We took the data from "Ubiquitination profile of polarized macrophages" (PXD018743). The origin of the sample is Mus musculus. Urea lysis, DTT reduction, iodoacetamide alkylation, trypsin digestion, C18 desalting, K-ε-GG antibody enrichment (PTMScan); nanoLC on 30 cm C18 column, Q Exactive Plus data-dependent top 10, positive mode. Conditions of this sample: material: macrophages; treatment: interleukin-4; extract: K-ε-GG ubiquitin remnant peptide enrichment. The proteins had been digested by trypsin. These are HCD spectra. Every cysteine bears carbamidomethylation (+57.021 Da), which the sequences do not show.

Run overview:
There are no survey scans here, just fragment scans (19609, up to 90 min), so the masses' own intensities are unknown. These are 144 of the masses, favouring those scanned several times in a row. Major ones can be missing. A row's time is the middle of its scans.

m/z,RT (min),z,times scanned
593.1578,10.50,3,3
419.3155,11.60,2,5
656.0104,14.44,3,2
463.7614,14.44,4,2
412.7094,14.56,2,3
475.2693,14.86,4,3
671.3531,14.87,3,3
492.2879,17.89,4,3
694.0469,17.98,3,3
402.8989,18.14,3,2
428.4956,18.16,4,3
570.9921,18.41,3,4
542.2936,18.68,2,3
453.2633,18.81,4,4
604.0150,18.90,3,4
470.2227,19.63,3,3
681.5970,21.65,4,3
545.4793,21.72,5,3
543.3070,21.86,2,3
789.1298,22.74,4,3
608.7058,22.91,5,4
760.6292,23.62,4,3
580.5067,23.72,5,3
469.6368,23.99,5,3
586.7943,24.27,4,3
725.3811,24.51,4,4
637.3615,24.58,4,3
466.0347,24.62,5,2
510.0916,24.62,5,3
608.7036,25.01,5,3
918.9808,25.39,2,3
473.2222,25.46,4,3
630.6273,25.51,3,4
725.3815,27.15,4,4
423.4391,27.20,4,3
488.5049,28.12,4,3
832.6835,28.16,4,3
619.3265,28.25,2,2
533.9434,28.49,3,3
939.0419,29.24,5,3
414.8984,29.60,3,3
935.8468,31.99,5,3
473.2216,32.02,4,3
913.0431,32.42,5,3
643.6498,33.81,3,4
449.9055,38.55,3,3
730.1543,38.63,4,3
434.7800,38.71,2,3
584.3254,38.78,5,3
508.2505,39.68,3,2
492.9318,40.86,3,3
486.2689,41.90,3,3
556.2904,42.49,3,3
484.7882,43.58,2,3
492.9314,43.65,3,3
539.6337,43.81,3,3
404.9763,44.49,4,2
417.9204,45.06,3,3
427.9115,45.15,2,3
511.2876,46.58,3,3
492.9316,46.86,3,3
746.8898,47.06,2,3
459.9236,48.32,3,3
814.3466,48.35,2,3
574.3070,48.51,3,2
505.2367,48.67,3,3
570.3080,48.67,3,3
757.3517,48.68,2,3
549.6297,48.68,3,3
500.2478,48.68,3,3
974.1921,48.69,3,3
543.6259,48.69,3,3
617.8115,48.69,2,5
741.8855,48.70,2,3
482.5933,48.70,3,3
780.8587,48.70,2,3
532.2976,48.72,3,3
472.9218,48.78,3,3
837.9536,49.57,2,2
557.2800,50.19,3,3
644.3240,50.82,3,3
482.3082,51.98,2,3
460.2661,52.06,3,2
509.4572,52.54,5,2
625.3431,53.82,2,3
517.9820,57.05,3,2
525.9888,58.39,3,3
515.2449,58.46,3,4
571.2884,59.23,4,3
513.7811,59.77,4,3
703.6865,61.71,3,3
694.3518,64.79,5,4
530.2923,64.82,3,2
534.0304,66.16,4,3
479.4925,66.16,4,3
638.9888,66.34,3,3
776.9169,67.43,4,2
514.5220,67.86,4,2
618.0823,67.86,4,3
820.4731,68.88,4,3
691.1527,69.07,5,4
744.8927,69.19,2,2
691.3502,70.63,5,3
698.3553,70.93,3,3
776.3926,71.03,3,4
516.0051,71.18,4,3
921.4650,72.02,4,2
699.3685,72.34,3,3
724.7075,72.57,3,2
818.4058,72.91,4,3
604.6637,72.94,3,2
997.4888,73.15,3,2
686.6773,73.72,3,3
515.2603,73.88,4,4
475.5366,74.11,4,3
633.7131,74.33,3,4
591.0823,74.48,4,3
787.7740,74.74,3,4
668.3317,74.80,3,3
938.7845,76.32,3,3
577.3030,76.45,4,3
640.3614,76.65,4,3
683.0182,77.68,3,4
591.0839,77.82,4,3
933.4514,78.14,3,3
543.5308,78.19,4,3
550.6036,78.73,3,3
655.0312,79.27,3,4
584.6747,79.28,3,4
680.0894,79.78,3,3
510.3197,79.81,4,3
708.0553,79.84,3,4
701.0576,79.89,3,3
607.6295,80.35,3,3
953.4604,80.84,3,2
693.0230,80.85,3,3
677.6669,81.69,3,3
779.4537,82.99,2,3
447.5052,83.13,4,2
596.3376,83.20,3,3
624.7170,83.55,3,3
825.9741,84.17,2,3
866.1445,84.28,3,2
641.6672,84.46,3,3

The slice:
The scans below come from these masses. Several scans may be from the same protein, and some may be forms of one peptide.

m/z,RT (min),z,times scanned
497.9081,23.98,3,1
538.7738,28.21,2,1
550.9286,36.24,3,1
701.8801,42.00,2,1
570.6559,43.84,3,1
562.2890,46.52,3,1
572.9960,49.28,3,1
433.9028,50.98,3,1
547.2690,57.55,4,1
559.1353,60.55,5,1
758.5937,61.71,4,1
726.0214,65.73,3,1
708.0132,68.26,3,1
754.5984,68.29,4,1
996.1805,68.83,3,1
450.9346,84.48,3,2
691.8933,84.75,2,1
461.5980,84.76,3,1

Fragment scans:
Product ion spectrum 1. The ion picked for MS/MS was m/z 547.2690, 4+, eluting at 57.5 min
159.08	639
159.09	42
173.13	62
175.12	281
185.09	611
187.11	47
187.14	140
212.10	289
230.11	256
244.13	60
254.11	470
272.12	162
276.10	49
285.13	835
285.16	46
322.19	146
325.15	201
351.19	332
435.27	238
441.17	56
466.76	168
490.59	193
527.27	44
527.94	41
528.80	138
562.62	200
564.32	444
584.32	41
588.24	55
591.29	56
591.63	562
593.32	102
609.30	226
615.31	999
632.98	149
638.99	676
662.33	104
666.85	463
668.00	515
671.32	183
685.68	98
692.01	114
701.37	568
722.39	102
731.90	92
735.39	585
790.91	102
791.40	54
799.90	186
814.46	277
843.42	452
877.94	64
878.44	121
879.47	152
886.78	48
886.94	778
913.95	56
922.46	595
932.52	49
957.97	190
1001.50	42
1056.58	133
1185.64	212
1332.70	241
First choice: [+42.0106]-AASAASSEHFEK[+114.0429]LHEIFR - 0.99
From: Vesicle transport through interaction with t-SNAREs homolog 1B (Vti1b, Q9Z2P7)
Marked peaks: 159.08 internal-AS, 175.12 y1, 185.09 b2, 212.10 internal-ASA-H2O, 230.11 internal-ASA, 244.13 a3, 254.11 b3-H2O, 272.12 b3, 322.19 y2, 325.15 b4-H2O, 351.19 y5++, 435.27 y3, 441.17 internal-SSEH, 490.59 y10+++, 528.80 y7++, 562.62 y12+++, 564.32 y4, 584.32 y8-H2O++, 591.63 y13+++, 593.32 y8++, 615.31 y14+++, 638.99 y15+++, 666.85 y9++, 668.00 y16+++, 671.32 b17+++, 701.37 y5, 735.39 y10++, 790.91 y11-H2O++, 791.40 y11-NH3++, 799.90 y11++, 814.46 y6, 843.42 y12++, 877.94 y13-H2O++, 878.44 y13-H2O++ iso1, 886.94 y13++, 913.95 y14-NH3++, 922.46 y14++, 957.97 y15++, 1001.50 y16++, 1056.58 y7, 1185.64 y8, 1332.70 y9

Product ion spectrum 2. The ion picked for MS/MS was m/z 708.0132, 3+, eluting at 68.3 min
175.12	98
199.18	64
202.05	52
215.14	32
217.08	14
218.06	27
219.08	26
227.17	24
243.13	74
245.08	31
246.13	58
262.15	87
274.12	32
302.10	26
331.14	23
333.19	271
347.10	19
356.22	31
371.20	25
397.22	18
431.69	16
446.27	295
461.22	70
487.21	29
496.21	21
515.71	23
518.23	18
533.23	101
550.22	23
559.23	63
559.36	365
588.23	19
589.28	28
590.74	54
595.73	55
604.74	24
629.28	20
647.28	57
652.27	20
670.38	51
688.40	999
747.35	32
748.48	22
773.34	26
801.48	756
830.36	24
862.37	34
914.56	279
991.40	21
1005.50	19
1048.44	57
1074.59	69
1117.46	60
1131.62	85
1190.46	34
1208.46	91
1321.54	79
First choice: AM[+15.9949]K[+114.0429]GAGTDEGCLIEILASR - 0.99
From: Annexin A4 (Anxa4, P97429)
Marked peaks: 175.12 y1, 199.18 internal-LI-CO, 215.14 internal-IE-CO, 217.08 internal-TD, 218.06 internal-GC, 219.08 b2, 227.17 internal-LI, 243.13 internal-IE, 245.08 internal-DE, 246.13 internal-CL-CO, 262.15 y2, 274.12 internal-CL, 302.10 internal-DEG, 331.14 internal-GCL, 333.19 y3, 347.10 internal-EGC, 356.22 internal-LIE, 371.20 internal-K[+114.0429]GA, 397.22 b3-CH4SO, 431.69 b8++, 446.27 y4, 461.22 b3, 487.21 b9-H2O++, 496.21 b9++, 515.71 b10-H2O++, 518.23 b4, 559.36 y5, 589.28 b5, 595.73 b11-H2O++, 604.74 b11++, 629.28 b6-NH3, 652.27 b12-H2O++, 670.38 y6-H2O, 688.40 y6, 747.35 b7, 773.34 b14-H2O++, 801.48 y7, 862.37 b8, 914.56 y8, 991.40 b9, 1048.44 b10, 1074.59 y9, 1131.62 y10, 1190.46 b11-H2O, 1208.46 b11, 1321.54 b12

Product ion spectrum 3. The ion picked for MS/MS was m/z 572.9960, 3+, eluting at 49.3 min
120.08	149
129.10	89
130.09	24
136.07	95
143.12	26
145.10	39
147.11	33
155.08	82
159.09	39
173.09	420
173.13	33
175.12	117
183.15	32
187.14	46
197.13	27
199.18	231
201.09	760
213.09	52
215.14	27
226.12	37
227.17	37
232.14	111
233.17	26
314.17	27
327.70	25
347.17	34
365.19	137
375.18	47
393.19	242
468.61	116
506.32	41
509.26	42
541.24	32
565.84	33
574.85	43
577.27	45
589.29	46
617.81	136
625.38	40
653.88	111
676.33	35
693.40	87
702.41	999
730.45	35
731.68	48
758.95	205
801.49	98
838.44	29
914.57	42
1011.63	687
First choice: AELPGTHPLASK[+114.0429]LLR - 0.99
From: Uridine 5'-monophosphate synthase (Umps, P13439)
Marked peaks: 155.08 internal-PG, 173.09 a2, 175.12 y1, 199.18 internal-LL-CO, 201.09 b2, 227.17 internal-LL, 314.17 b3, 393.19 internal-PGTH, 468.61 y12+++, 506.32 y8++, 565.84 y9-H2O++, 574.85 y9++, 653.88 y11++, 693.40 y12-H2O++, 702.41 y12++, 730.45 y5, 758.95 y13++, 801.49 y6, 914.57 y7, 1011.63 y8

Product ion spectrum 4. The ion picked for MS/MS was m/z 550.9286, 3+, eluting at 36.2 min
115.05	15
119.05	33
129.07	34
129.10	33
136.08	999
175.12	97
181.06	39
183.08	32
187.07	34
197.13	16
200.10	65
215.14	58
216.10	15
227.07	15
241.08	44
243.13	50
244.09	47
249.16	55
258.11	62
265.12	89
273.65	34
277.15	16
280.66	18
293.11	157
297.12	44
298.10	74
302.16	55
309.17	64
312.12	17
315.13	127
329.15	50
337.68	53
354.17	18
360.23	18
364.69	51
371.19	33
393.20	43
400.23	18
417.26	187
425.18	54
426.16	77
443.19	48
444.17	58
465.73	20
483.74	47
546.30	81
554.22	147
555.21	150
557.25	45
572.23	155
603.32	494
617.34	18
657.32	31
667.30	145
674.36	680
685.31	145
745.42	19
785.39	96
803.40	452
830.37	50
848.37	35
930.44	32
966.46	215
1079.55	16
First choice: QDAQELYEAGEK[+114.0429]R - 0.99
From: Annexin A4 (Anxa4, P97429)
Marked peaks: 129.07 internal-AG, 136.08 Imm-Y, 175.12 y1, 187.07 internal-DA, 200.10 internal-AQ, 215.14 internal-EL-CO, 216.10 a2, 227.07 b2-NH3, 243.13 internal-EL, 244.09 b2, 249.16 internal-LY-CO, 258.11 internal-QE, 265.12 internal-YE-CO, 273.65 y3++, 277.15 internal-LY, 293.11 internal-YE, 297.12 b3-H2O, 298.10 b3-NH3, 302.16 y4++, 315.13 b3, 329.15 internal-AQE, 337.68 y5++, 371.19 internal-QEL, 393.20 y6-H2O++, 400.23 y2-NH3, 417.26 y2, 425.18 b4-H2O, 426.16 b4-NH3, 443.19 b4, 444.17 internal-DAQE, 483.74 y7++, 546.30 y3, 554.22 b5-H2O, 555.21 b5-NH3, 572.23 b5, 603.32 y4, 657.32 a6, 667.30 b6-H2O, 674.36 y5, 685.31 b6, 785.39 y6-H2O, 803.40 y6, 830.37 b7-H2O, 848.37 b7, 966.46 y7, 1079.55 y8

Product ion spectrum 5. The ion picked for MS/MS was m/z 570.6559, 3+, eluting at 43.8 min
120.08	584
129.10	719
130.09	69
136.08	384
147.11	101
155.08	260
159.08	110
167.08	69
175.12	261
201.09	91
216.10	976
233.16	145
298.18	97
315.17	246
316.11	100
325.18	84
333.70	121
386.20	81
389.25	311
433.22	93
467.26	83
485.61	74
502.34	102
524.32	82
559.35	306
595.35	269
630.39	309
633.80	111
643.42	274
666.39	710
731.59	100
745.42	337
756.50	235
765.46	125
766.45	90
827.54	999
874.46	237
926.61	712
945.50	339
First choice: KAPGVAAAVAEDAGLK[+114.0429]K - 0.99
From: DCN1-like protein 5 (Dcun1d5, Q9CXV9)
Marked peaks: 129.10 y1-H2O, 130.09 y1-NH3, 147.11 y1, 298.18 b7++, 316.11 internal-AED, 325.18 b8-NH3++, 333.70 b8++, 389.25 y2, 467.26 internal-PGVAAA, 502.34 y3, 524.32 b6, 559.35 y4, 595.35 b7, 630.39 y5, 666.39 b8, 745.42 y6, 765.46 b9, 874.46 y7, 945.50 y8

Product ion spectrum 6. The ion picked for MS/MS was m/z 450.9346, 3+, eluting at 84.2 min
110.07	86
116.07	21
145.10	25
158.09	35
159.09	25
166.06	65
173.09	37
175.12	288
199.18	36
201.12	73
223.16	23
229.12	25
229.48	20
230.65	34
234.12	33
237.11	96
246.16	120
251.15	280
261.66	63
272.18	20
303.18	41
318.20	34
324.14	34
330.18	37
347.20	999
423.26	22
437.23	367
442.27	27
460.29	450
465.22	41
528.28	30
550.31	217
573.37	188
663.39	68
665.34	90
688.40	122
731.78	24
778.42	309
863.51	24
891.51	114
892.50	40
First choice: IHWLLDLITAR - 0.99
From: Alpha-L-iduronidase (Idua, P48441)
Marked peaks: 110.07 Imm-H, 145.10 internal-TA-CO, 158.09 y1-NH3, 159.09 Imm-W, 173.09 internal-TA, 175.12 y1, 201.12 internal-LD-CO, 223.16 a2, 229.12 internal-LD, 230.65 y4++, 246.16 y2, 251.15 b2, 324.14 internal-HW, 330.18 y3-NH3, 347.20 y3, 437.23 b3, 442.27 y4-H2O, 460.29 y4, 528.28 internal-WLLD, 550.31 b4, 573.37 y5, 663.39 b5, 688.40 y6, 778.42 b6, 863.51 a7, 891.51 b7

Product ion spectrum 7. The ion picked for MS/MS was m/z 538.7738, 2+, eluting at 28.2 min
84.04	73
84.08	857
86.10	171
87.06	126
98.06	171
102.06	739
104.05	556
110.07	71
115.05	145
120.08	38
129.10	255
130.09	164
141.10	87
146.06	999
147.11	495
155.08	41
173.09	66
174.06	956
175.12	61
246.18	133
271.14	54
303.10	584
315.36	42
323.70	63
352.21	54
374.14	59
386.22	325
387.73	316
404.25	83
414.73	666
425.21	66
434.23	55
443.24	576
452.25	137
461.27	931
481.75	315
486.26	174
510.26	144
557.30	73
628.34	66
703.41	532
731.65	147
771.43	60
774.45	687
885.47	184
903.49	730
First choice: [+42.0106]-MEAK[+114.0429]GGTVK - 0.99
From: Annexin A4 (Anxa4, P97429)
Marked peaks: 84.04 Imm-E-H2O, 84.08 Imm-K-NH3, 87.06 internal-GG-CO, 102.06 Imm-E, 104.05 Imm-M, 115.05 internal-GG, 129.10 y1-H2O, 130.09 y1-NH3, 146.06 a1, 147.11 y1, 174.06 b1, 246.18 y2, 303.10 b2, 352.21 y6++, 374.14 b3, 387.73 y7++, 404.25 y4, 443.24 y8-H2O++, 452.25 y8++, 461.27 y5, 703.41 y6, 774.45 y7, 885.47 y8-H2O, 903.49 y8

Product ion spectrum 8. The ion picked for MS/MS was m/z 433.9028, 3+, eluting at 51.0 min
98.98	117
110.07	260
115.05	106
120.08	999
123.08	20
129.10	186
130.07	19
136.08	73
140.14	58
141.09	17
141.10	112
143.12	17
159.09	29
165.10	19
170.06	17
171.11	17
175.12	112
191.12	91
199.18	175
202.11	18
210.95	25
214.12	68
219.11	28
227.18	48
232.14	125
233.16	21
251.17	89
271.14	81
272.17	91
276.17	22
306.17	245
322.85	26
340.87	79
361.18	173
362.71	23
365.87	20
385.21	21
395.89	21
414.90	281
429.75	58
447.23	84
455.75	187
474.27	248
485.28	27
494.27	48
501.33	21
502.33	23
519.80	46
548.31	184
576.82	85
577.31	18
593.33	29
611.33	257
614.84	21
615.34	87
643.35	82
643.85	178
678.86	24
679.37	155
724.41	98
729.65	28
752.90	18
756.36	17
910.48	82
First choice: FK[+114.0429]WIHIEGR - 0.99
From: Ketohexokinase (Khk, P97328)
Marked peaks: 110.07 Imm-H, 120.08 Imm-F, 159.09 Imm-W, 175.12 y1, 232.14 y2, 306.17 y5++, 361.18 y3, 362.71 y6++, 447.23 y7-NH3++, 455.75 y7++, 474.27 y4, 576.82 y8++, 611.33 y5, 679.37 internal-K[+114.0429]WIH, 724.41 y6, 910.48 y7

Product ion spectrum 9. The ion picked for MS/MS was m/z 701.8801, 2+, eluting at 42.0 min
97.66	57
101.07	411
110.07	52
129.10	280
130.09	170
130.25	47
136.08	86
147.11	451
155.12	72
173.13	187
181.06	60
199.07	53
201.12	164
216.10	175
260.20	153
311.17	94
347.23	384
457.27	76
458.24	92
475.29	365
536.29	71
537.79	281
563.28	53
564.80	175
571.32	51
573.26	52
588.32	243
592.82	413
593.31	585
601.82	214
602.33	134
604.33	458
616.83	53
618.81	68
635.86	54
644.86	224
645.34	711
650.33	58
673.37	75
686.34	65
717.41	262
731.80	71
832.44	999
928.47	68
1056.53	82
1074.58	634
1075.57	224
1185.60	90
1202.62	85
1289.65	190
First choice: ISQK[+114.0429]DIEQSIK - 0.99
From: Annexin A4 (Anxa4, P97429)
Marked peaks: 101.07 Imm-Q, 129.10 y1-H2O, 130.09 y1-NH3, 147.11 y1, 173.13 a2, 201.12 b2, 216.10 internal-SQ, 260.20 y2, 311.17 b3-H2O, 347.23 y3, 457.27 y4-H2O, 458.24 internal-SQK[+114.0429], 475.29 y4, 537.79 y8++, 563.28 b9-H2O++, 571.32 b4, 573.26 internal-SQK[+114.0429]D, 592.82 y9-H2O++, 593.31 y9-NH3++, 601.82 y9++, 604.33 y5, 645.34 y10++, 686.34 b5, 717.41 y6, 832.44 y7, 928.47 b7, 1056.53 b8, 1074.58 y8, 1185.60 y9-NH3, 1202.62 y9, 1289.65 y10

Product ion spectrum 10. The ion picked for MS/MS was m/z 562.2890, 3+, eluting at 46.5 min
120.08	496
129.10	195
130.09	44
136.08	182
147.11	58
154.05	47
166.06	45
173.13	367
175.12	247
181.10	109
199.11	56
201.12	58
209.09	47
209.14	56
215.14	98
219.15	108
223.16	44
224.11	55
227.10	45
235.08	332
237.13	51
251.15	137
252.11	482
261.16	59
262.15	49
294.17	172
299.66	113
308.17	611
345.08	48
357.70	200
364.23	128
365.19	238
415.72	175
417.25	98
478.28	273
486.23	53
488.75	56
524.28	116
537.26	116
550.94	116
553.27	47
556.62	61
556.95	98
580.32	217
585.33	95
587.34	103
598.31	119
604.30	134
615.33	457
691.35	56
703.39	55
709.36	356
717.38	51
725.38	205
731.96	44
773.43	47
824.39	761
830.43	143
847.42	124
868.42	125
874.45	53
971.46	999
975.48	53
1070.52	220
First choice: NHLLHVFDEYK[+114.0429]R - 0.99
From: Annexin A4 (Anxa4, P97429)
Marked peaks: 120.08 Imm-F, 136.08 Imm-Y, 175.12 y1, 209.14 internal-HV-CO, 223.16 internal-HL-CO, 224.11 a2, 235.08 b2-NH3, 237.13 internal-HV, 251.15 internal-HL, 252.11 b2, 299.66 b5-NH3++, 308.17 b5++, 357.70 b6++, 364.23 internal-HLL, 365.19 b3, 417.25 y2, 478.28 b4, 486.23 y6++, 488.75 b8++, 524.28 y11+++, 553.27 b9++, 556.62 precursor-NH3+++, 556.95 precursor-NH3+++ iso1, 580.32 y3, 587.34 a5, 598.31 b5-NH3, 604.30 y8++, 615.33 b5, 691.35 y4-H2O, 709.36 y4, 717.38 y10++, 824.39 y5, 971.46 y6, 1070.52 y7

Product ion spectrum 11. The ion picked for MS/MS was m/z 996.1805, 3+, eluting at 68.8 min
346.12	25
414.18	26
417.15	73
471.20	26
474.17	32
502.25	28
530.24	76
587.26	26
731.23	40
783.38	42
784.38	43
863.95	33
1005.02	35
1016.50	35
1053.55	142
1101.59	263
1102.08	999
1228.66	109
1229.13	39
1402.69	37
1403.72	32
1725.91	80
First choice: GCGAALGPVPPPGQ[+0.9840]PLLGSK[+114.0429]AEEALEAAGR picked at isotope +1 - 0.80; GCGAALGPVPPPGQPLLGSK[+114.0429]AEEALEAAGR picked at isotope +2 - 0.10
A deamidated peptide is hard to tell from a heavier isotope of the unmodified one.
From: Armadillo repeat-containing protein 5 (Armc5, Q5EBP3)
Marked peaks for the leading candidate: 346.12 b4, 417.15 b5, 502.25 a6, 530.24 b6, 587.26 b7, 783.38 b9, 784.38 b9 iso1, 1005.02 y19++, 1016.50 y10, 1053.55 y20++, 1102.08 y21++, 1228.66 y24++, 1402.69 y13, 1725.91 y16

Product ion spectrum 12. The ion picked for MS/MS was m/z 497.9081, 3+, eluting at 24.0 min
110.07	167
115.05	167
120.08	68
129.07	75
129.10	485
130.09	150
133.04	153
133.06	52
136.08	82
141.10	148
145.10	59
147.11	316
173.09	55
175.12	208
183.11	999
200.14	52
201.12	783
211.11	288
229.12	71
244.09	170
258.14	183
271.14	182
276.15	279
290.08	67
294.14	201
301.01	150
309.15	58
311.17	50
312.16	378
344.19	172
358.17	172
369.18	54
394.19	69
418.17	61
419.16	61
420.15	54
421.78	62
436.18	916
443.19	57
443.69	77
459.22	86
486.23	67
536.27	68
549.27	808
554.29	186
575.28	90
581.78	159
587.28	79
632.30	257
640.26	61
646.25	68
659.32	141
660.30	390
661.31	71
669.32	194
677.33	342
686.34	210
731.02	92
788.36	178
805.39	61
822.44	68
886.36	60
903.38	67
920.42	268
First choice: EVTK[+114.0429]DQQLCEK - 0.99
From: Ankyrin repeat and SOCS box protein 8 (Asb8, Q91ZT9)
Marked peaks: 129.10 y1-H2O, 130.09 y1-NH3, 133.04 Imm-C(cam), 147.11 y1, 201.12 a2, 211.11 b2-H2O, 229.12 b2, 244.09 internal-DQ, 258.14 y2-H2O, 276.15 y2, 290.08 internal-CE, 312.16 b3-H2O, 344.19 internal-TK[+114.0429], 358.17 internal-K[+114.0429]D, 394.19 y6-H2O++, 418.17 y3-H2O, 419.16 y3-NH3, 436.18 y3, 459.22 internal-TK[+114.0429]D, 486.23 internal-K[+114.0429]DQ, 549.27 y4, 554.29 b4-H2O, 581.78 y8++, 587.28 internal-TK[+114.0429]DQ, 632.30 y9++, 659.32 y5-H2O, 660.30 y5-NH3, 669.32 b5-H2O, 677.33 y5, 788.36 y6-NH3, 805.39 y6, 903.38 y7-NH3, 920.42 y7

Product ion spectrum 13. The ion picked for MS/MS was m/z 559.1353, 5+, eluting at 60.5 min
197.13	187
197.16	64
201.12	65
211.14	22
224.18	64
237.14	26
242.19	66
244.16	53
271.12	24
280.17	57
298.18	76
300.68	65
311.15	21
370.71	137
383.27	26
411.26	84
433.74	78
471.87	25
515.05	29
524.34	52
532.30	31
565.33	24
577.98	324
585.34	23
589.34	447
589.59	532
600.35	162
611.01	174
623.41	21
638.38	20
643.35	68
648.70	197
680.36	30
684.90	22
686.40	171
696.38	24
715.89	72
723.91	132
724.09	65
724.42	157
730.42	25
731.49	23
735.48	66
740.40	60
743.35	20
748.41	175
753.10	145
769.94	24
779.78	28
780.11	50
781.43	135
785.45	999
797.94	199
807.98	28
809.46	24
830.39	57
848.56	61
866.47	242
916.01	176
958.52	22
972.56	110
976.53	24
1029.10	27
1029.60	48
First choice: KLPVPSLLLVHVCTRPLKPPGQVSR - 0.99
From: Alpha-L-iduronidase (Idua, P48441)
Marked peaks: 197.13 internal-PV, 201.12 internal-SL, 211.14 b4-NH3++, 224.18 b2-H2O, 237.14 internal-VH, 242.19 b2, 280.17 internal-PSL-H2O, 298.18 internal-PSL, 370.71 y7++, 411.26 internal-PSLL, 524.34 internal-PSLLL, 532.30 y14+++, 577.98 y15+++, 611.01 y16+++, 623.41 internal-PSLLLV, 643.35 y6, 648.70 y17+++, 686.40 y18+++, 724.09 y19+++, 724.42 y19+++ iso1, 735.48 b7, 740.40 y7, 748.41 y13++, 753.10 y20+++, 785.45 y21+++, 797.94 y14++, 848.56 b8, 866.47 y15++, 916.01 y16++, 972.56 y17++, 1029.10 y18++, 1029.60 y18++ iso1

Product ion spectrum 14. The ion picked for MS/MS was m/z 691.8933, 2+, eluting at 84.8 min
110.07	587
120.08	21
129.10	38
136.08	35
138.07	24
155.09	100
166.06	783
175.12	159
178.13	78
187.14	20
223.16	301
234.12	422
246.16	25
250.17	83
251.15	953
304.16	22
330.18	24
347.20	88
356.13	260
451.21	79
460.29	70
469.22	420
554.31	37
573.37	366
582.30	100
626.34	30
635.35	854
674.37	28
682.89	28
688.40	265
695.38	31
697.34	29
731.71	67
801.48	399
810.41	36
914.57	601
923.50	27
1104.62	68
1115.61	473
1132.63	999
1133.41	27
Compared with scan 6, this peptide measures about 31.99 Da heavier. Recurring here: scan 6's b2, y1, y2, y3, y4, y5 and y6. Shifted by that mass: scan 6's b3 to 469.22, b4 to 582.30, b5 to 695.38, b6 to 810.41, b7 to 923.50.
First choice: IHW[+31.9898]LLDLITAR - 0.90
From: Alpha-L-iduronidase (Idua, P48441)
Marked peaks: 110.07 Imm-H, 175.12 y1, 223.16 a2, 246.16 y2, 251.15 b2, 330.18 y3-NH3, 347.20 y3, 356.13 internal-HW[+31.9898], 451.21 b3-H2O, 460.29 y4, 469.22 b3, 554.31 a4, 573.37 y5, 582.30 b4, 626.34 y10-H2O++, 635.35 y10++, 682.89 precursor-H2O++, 688.40 y6, 695.38 b5, 801.48 y7, 810.41 b6, 914.57 y8, 923.50 b7, 1115.61 y9-NH3, 1132.63 y9

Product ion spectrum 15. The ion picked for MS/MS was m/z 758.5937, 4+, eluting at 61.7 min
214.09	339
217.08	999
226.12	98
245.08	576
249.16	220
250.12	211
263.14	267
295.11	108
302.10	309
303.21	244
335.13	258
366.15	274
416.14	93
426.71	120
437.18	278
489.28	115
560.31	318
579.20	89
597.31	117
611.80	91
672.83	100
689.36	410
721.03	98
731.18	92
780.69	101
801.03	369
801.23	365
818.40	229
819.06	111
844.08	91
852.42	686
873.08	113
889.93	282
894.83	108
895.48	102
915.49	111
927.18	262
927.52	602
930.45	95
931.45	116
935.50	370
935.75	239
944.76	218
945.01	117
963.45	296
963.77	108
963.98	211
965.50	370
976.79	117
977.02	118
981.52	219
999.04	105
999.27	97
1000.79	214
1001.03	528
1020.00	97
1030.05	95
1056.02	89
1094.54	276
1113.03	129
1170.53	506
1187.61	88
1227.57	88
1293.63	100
First choice: DEGNYLDDALM[+15.9949]K[+114.0429]QDAQELYEAGEKR - 0.99
From: Annexin A4 (Anxa4, P97429)
Marked peaks: 217.08 a2, 245.08 b2, 302.10 b3, 303.21 y2, 335.13 internal-GNY, 416.14 b4, 426.71 y7++, 489.28 y4, 560.31 y5, 579.20 b5, 611.80 y10++, 689.36 y6, 780.69 y19+++, 818.40 y20+++, 852.42 y7, 889.93 y14++, 931.45 y15-CH4SO++, 963.45 y15++, 965.50 y8, 1020.00 y16++, 1094.54 y9, 1113.03 y18++, 1170.53 y19++, 1293.63 y11

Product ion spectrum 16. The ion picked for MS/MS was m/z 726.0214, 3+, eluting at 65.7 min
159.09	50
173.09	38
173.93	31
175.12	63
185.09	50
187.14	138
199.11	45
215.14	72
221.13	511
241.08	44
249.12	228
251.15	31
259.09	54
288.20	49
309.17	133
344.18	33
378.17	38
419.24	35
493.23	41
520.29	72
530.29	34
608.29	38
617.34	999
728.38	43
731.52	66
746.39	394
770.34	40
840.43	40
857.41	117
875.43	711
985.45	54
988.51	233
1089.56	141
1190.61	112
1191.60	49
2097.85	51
First choice: unknown

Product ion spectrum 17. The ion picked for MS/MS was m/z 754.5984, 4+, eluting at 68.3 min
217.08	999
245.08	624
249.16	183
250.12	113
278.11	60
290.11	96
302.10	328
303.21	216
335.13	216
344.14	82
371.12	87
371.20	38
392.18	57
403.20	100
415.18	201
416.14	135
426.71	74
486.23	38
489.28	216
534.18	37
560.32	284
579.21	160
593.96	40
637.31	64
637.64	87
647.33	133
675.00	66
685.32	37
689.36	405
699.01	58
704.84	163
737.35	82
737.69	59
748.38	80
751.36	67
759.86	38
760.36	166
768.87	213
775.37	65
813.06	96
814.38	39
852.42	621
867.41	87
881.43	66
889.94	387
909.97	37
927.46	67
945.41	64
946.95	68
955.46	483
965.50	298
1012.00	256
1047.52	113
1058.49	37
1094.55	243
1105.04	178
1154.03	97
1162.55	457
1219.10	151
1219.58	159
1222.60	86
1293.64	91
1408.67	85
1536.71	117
Relative to scan 15, the neutral mass is about 15.98 Da lighter. Recurring here: that scan's y5, y6, y7, y7++, y8, y9, y11 and y14++. Shifted by that mass, divided by the ion's charge: scan 15's y15++ to 955.46, y16++ to 1012.00, y18++ to 1105.04, y19++ to 1162.55, y19+++ to 775.37.
First choice: DEGNYLDDALMK[+114.0429]QDAQELYEAGEKR - 0.99
From: Annexin A4 (Anxa4, P97429)
Marked peaks: 217.08 a2, 245.08 b2, 250.12 internal-NY-CO, 278.11 internal-NY, 302.10 b3, 303.21 y2, 335.13 internal-GNY, 344.14 internal-LDD, 371.20 internal-K[+114.0429]Q, 392.18 internal-YLD, 415.18 internal-LDDA, 416.14 b4, 426.71 y7++, 486.23 internal-K[+114.0429]QD, 489.28 y4, 560.32 y5, 579.21 b5, 637.31 y15+++, 637.64 y15+++ iso1, 647.33 y11++, 675.00 y16+++, 689.36 y6, 704.84 y12++, 759.86 y13-H2O++, 760.36 y13-NH3++, 768.87 y13++, 775.37 y19+++, 813.06 y20+++, 852.42 y7, 867.41 y21+++, 881.43 y14-NH3++, 889.94 y14++, 946.95 y15-NH3++, 955.46 y15++, 965.50 y8, 1012.00 y16++, 1047.52 y17++, 1094.55 y9, 1105.04 y18++, 1154.03 y19-NH3++, 1162.55 y19++, 1222.60 y10, 1293.64 y11, 1408.67 y12

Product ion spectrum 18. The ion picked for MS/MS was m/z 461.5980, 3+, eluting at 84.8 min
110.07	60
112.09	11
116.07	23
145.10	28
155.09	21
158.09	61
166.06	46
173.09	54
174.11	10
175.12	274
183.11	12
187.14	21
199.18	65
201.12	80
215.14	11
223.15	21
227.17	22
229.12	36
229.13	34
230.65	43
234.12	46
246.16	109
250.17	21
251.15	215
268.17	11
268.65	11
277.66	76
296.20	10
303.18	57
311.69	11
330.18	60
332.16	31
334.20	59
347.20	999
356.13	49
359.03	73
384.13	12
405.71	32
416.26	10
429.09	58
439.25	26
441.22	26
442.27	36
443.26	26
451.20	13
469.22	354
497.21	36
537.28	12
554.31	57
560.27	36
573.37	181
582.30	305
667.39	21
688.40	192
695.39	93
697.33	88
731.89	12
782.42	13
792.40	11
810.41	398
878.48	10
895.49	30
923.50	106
The same neutral mass as scan 14, in a different charge state and at about the same time. Shared peaks include scan 14's b5, b6, b7, y1, y2, y3, y5 and y6.
First choice: IHW[+31.9898]LLDLITAR - 0.90
From: Alpha-L-iduronidase (Idua, P48441)
Marked peaks: 110.07 Imm-H, 112.09 Imm-R-NH3, 145.10 internal-TA-CO, 158.09 y1-NH3, 173.09 internal-TA, 174.11 y3++, 175.12 y1, 187.14 internal-IT-CO, 199.18 internal-LL-CO, 201.12 internal-LD-CO, 215.14 internal-IT, 223.15 a2, 227.17 internal-LL, 229.12 internal-LD, 229.13 y2-NH3, 230.65 y4++, 246.16 y2, 251.15 b2, 330.18 y3-NH3, 332.16 internal-W[+31.9898]L, 347.20 y3, 356.13 internal-HW[+31.9898], 405.71 b6++, 441.22 a3, 442.27 y4-H2O, 443.26 y4-NH3, 451.20 b3-H2O, 469.22 b3, 554.31 a4, 560.27 internal-W[+31.9898]LLD, 573.37 y5, 582.30 b4, 667.39 a5, 688.40 y6, 695.39 b5, 782.42 a6, 792.40 b6-H2O, 810.41 b6, 923.50 b7

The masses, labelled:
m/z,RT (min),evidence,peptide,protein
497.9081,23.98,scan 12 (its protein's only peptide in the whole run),EVTK[+114.0429]DQQLCEK,Asb8 (rests on one peptide)
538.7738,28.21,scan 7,[+42.0106]-MEAK[+114.0429]GGTVK,Anxa4
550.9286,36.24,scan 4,QDAQELYEAGEK[+114.0429]R,Anxa4
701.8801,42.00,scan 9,ISQK[+114.0429]DIEQSIK,Anxa4
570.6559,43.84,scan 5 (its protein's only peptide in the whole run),KAPGVAAAVAEDAGLK[+114.0429]K,Dcun1d5 (rests on one peptide)
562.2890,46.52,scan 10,NHLLHVFDEYK[+114.0429]R,Anxa4
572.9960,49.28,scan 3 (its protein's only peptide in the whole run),AELPGTHPLASK[+114.0429]LLR,Umps (rests on one peptide)
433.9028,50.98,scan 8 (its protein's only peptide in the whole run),FK[+114.0429]WIHIEGR,Khk (rests on one peptide)
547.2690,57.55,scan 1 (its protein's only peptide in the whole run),[+42.0106]-AASAASSEHFEK[+114.0429]LHEIFR,Vti1b (rests on one peptide)
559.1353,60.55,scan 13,KLPVPSLLLVHVCTRPLKPPGQVSR,Idua
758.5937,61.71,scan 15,DEGNYLDDALM[+15.9949]K[+114.0429]QDAQELYEAGEKR,Anxa4
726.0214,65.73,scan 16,unknown,-
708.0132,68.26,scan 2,AM[+15.9949]K[+114.0429]GAGTDEGCLIEILASR,Anxa4
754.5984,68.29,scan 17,DEGNYLDDALMK[+114.0429]QDAQELYEAGEKR,Anxa4
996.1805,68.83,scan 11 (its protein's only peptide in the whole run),GCGAALGPVPPPGQ[+0.9840]PLLGSK[+114.0429]AEEALEAAGR picked at isotope +1 (uncertain),Armc5 (rests on one peptide)
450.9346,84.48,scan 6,IHWLLDLITAR,Idua
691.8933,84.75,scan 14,IHW[+31.9898]LLDLITAR,Idua
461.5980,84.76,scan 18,IHW[+31.9898]LLDLITAR,Idua

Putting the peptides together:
- Scans 2, 4, 7, 9, 10, 15 and 17: 6 peptides of Annexin A4 (Anxa4, P97429). These scans cover residues 1-9, 98-116, 161-185 and 203-225 of its 319 residues.
- Scans 6, 13, 14 and 18: 2 peptides of Alpha-L-iduronidase (Idua, P48441). These scans cover residues 80-90 and 519-543 of its 634 residues.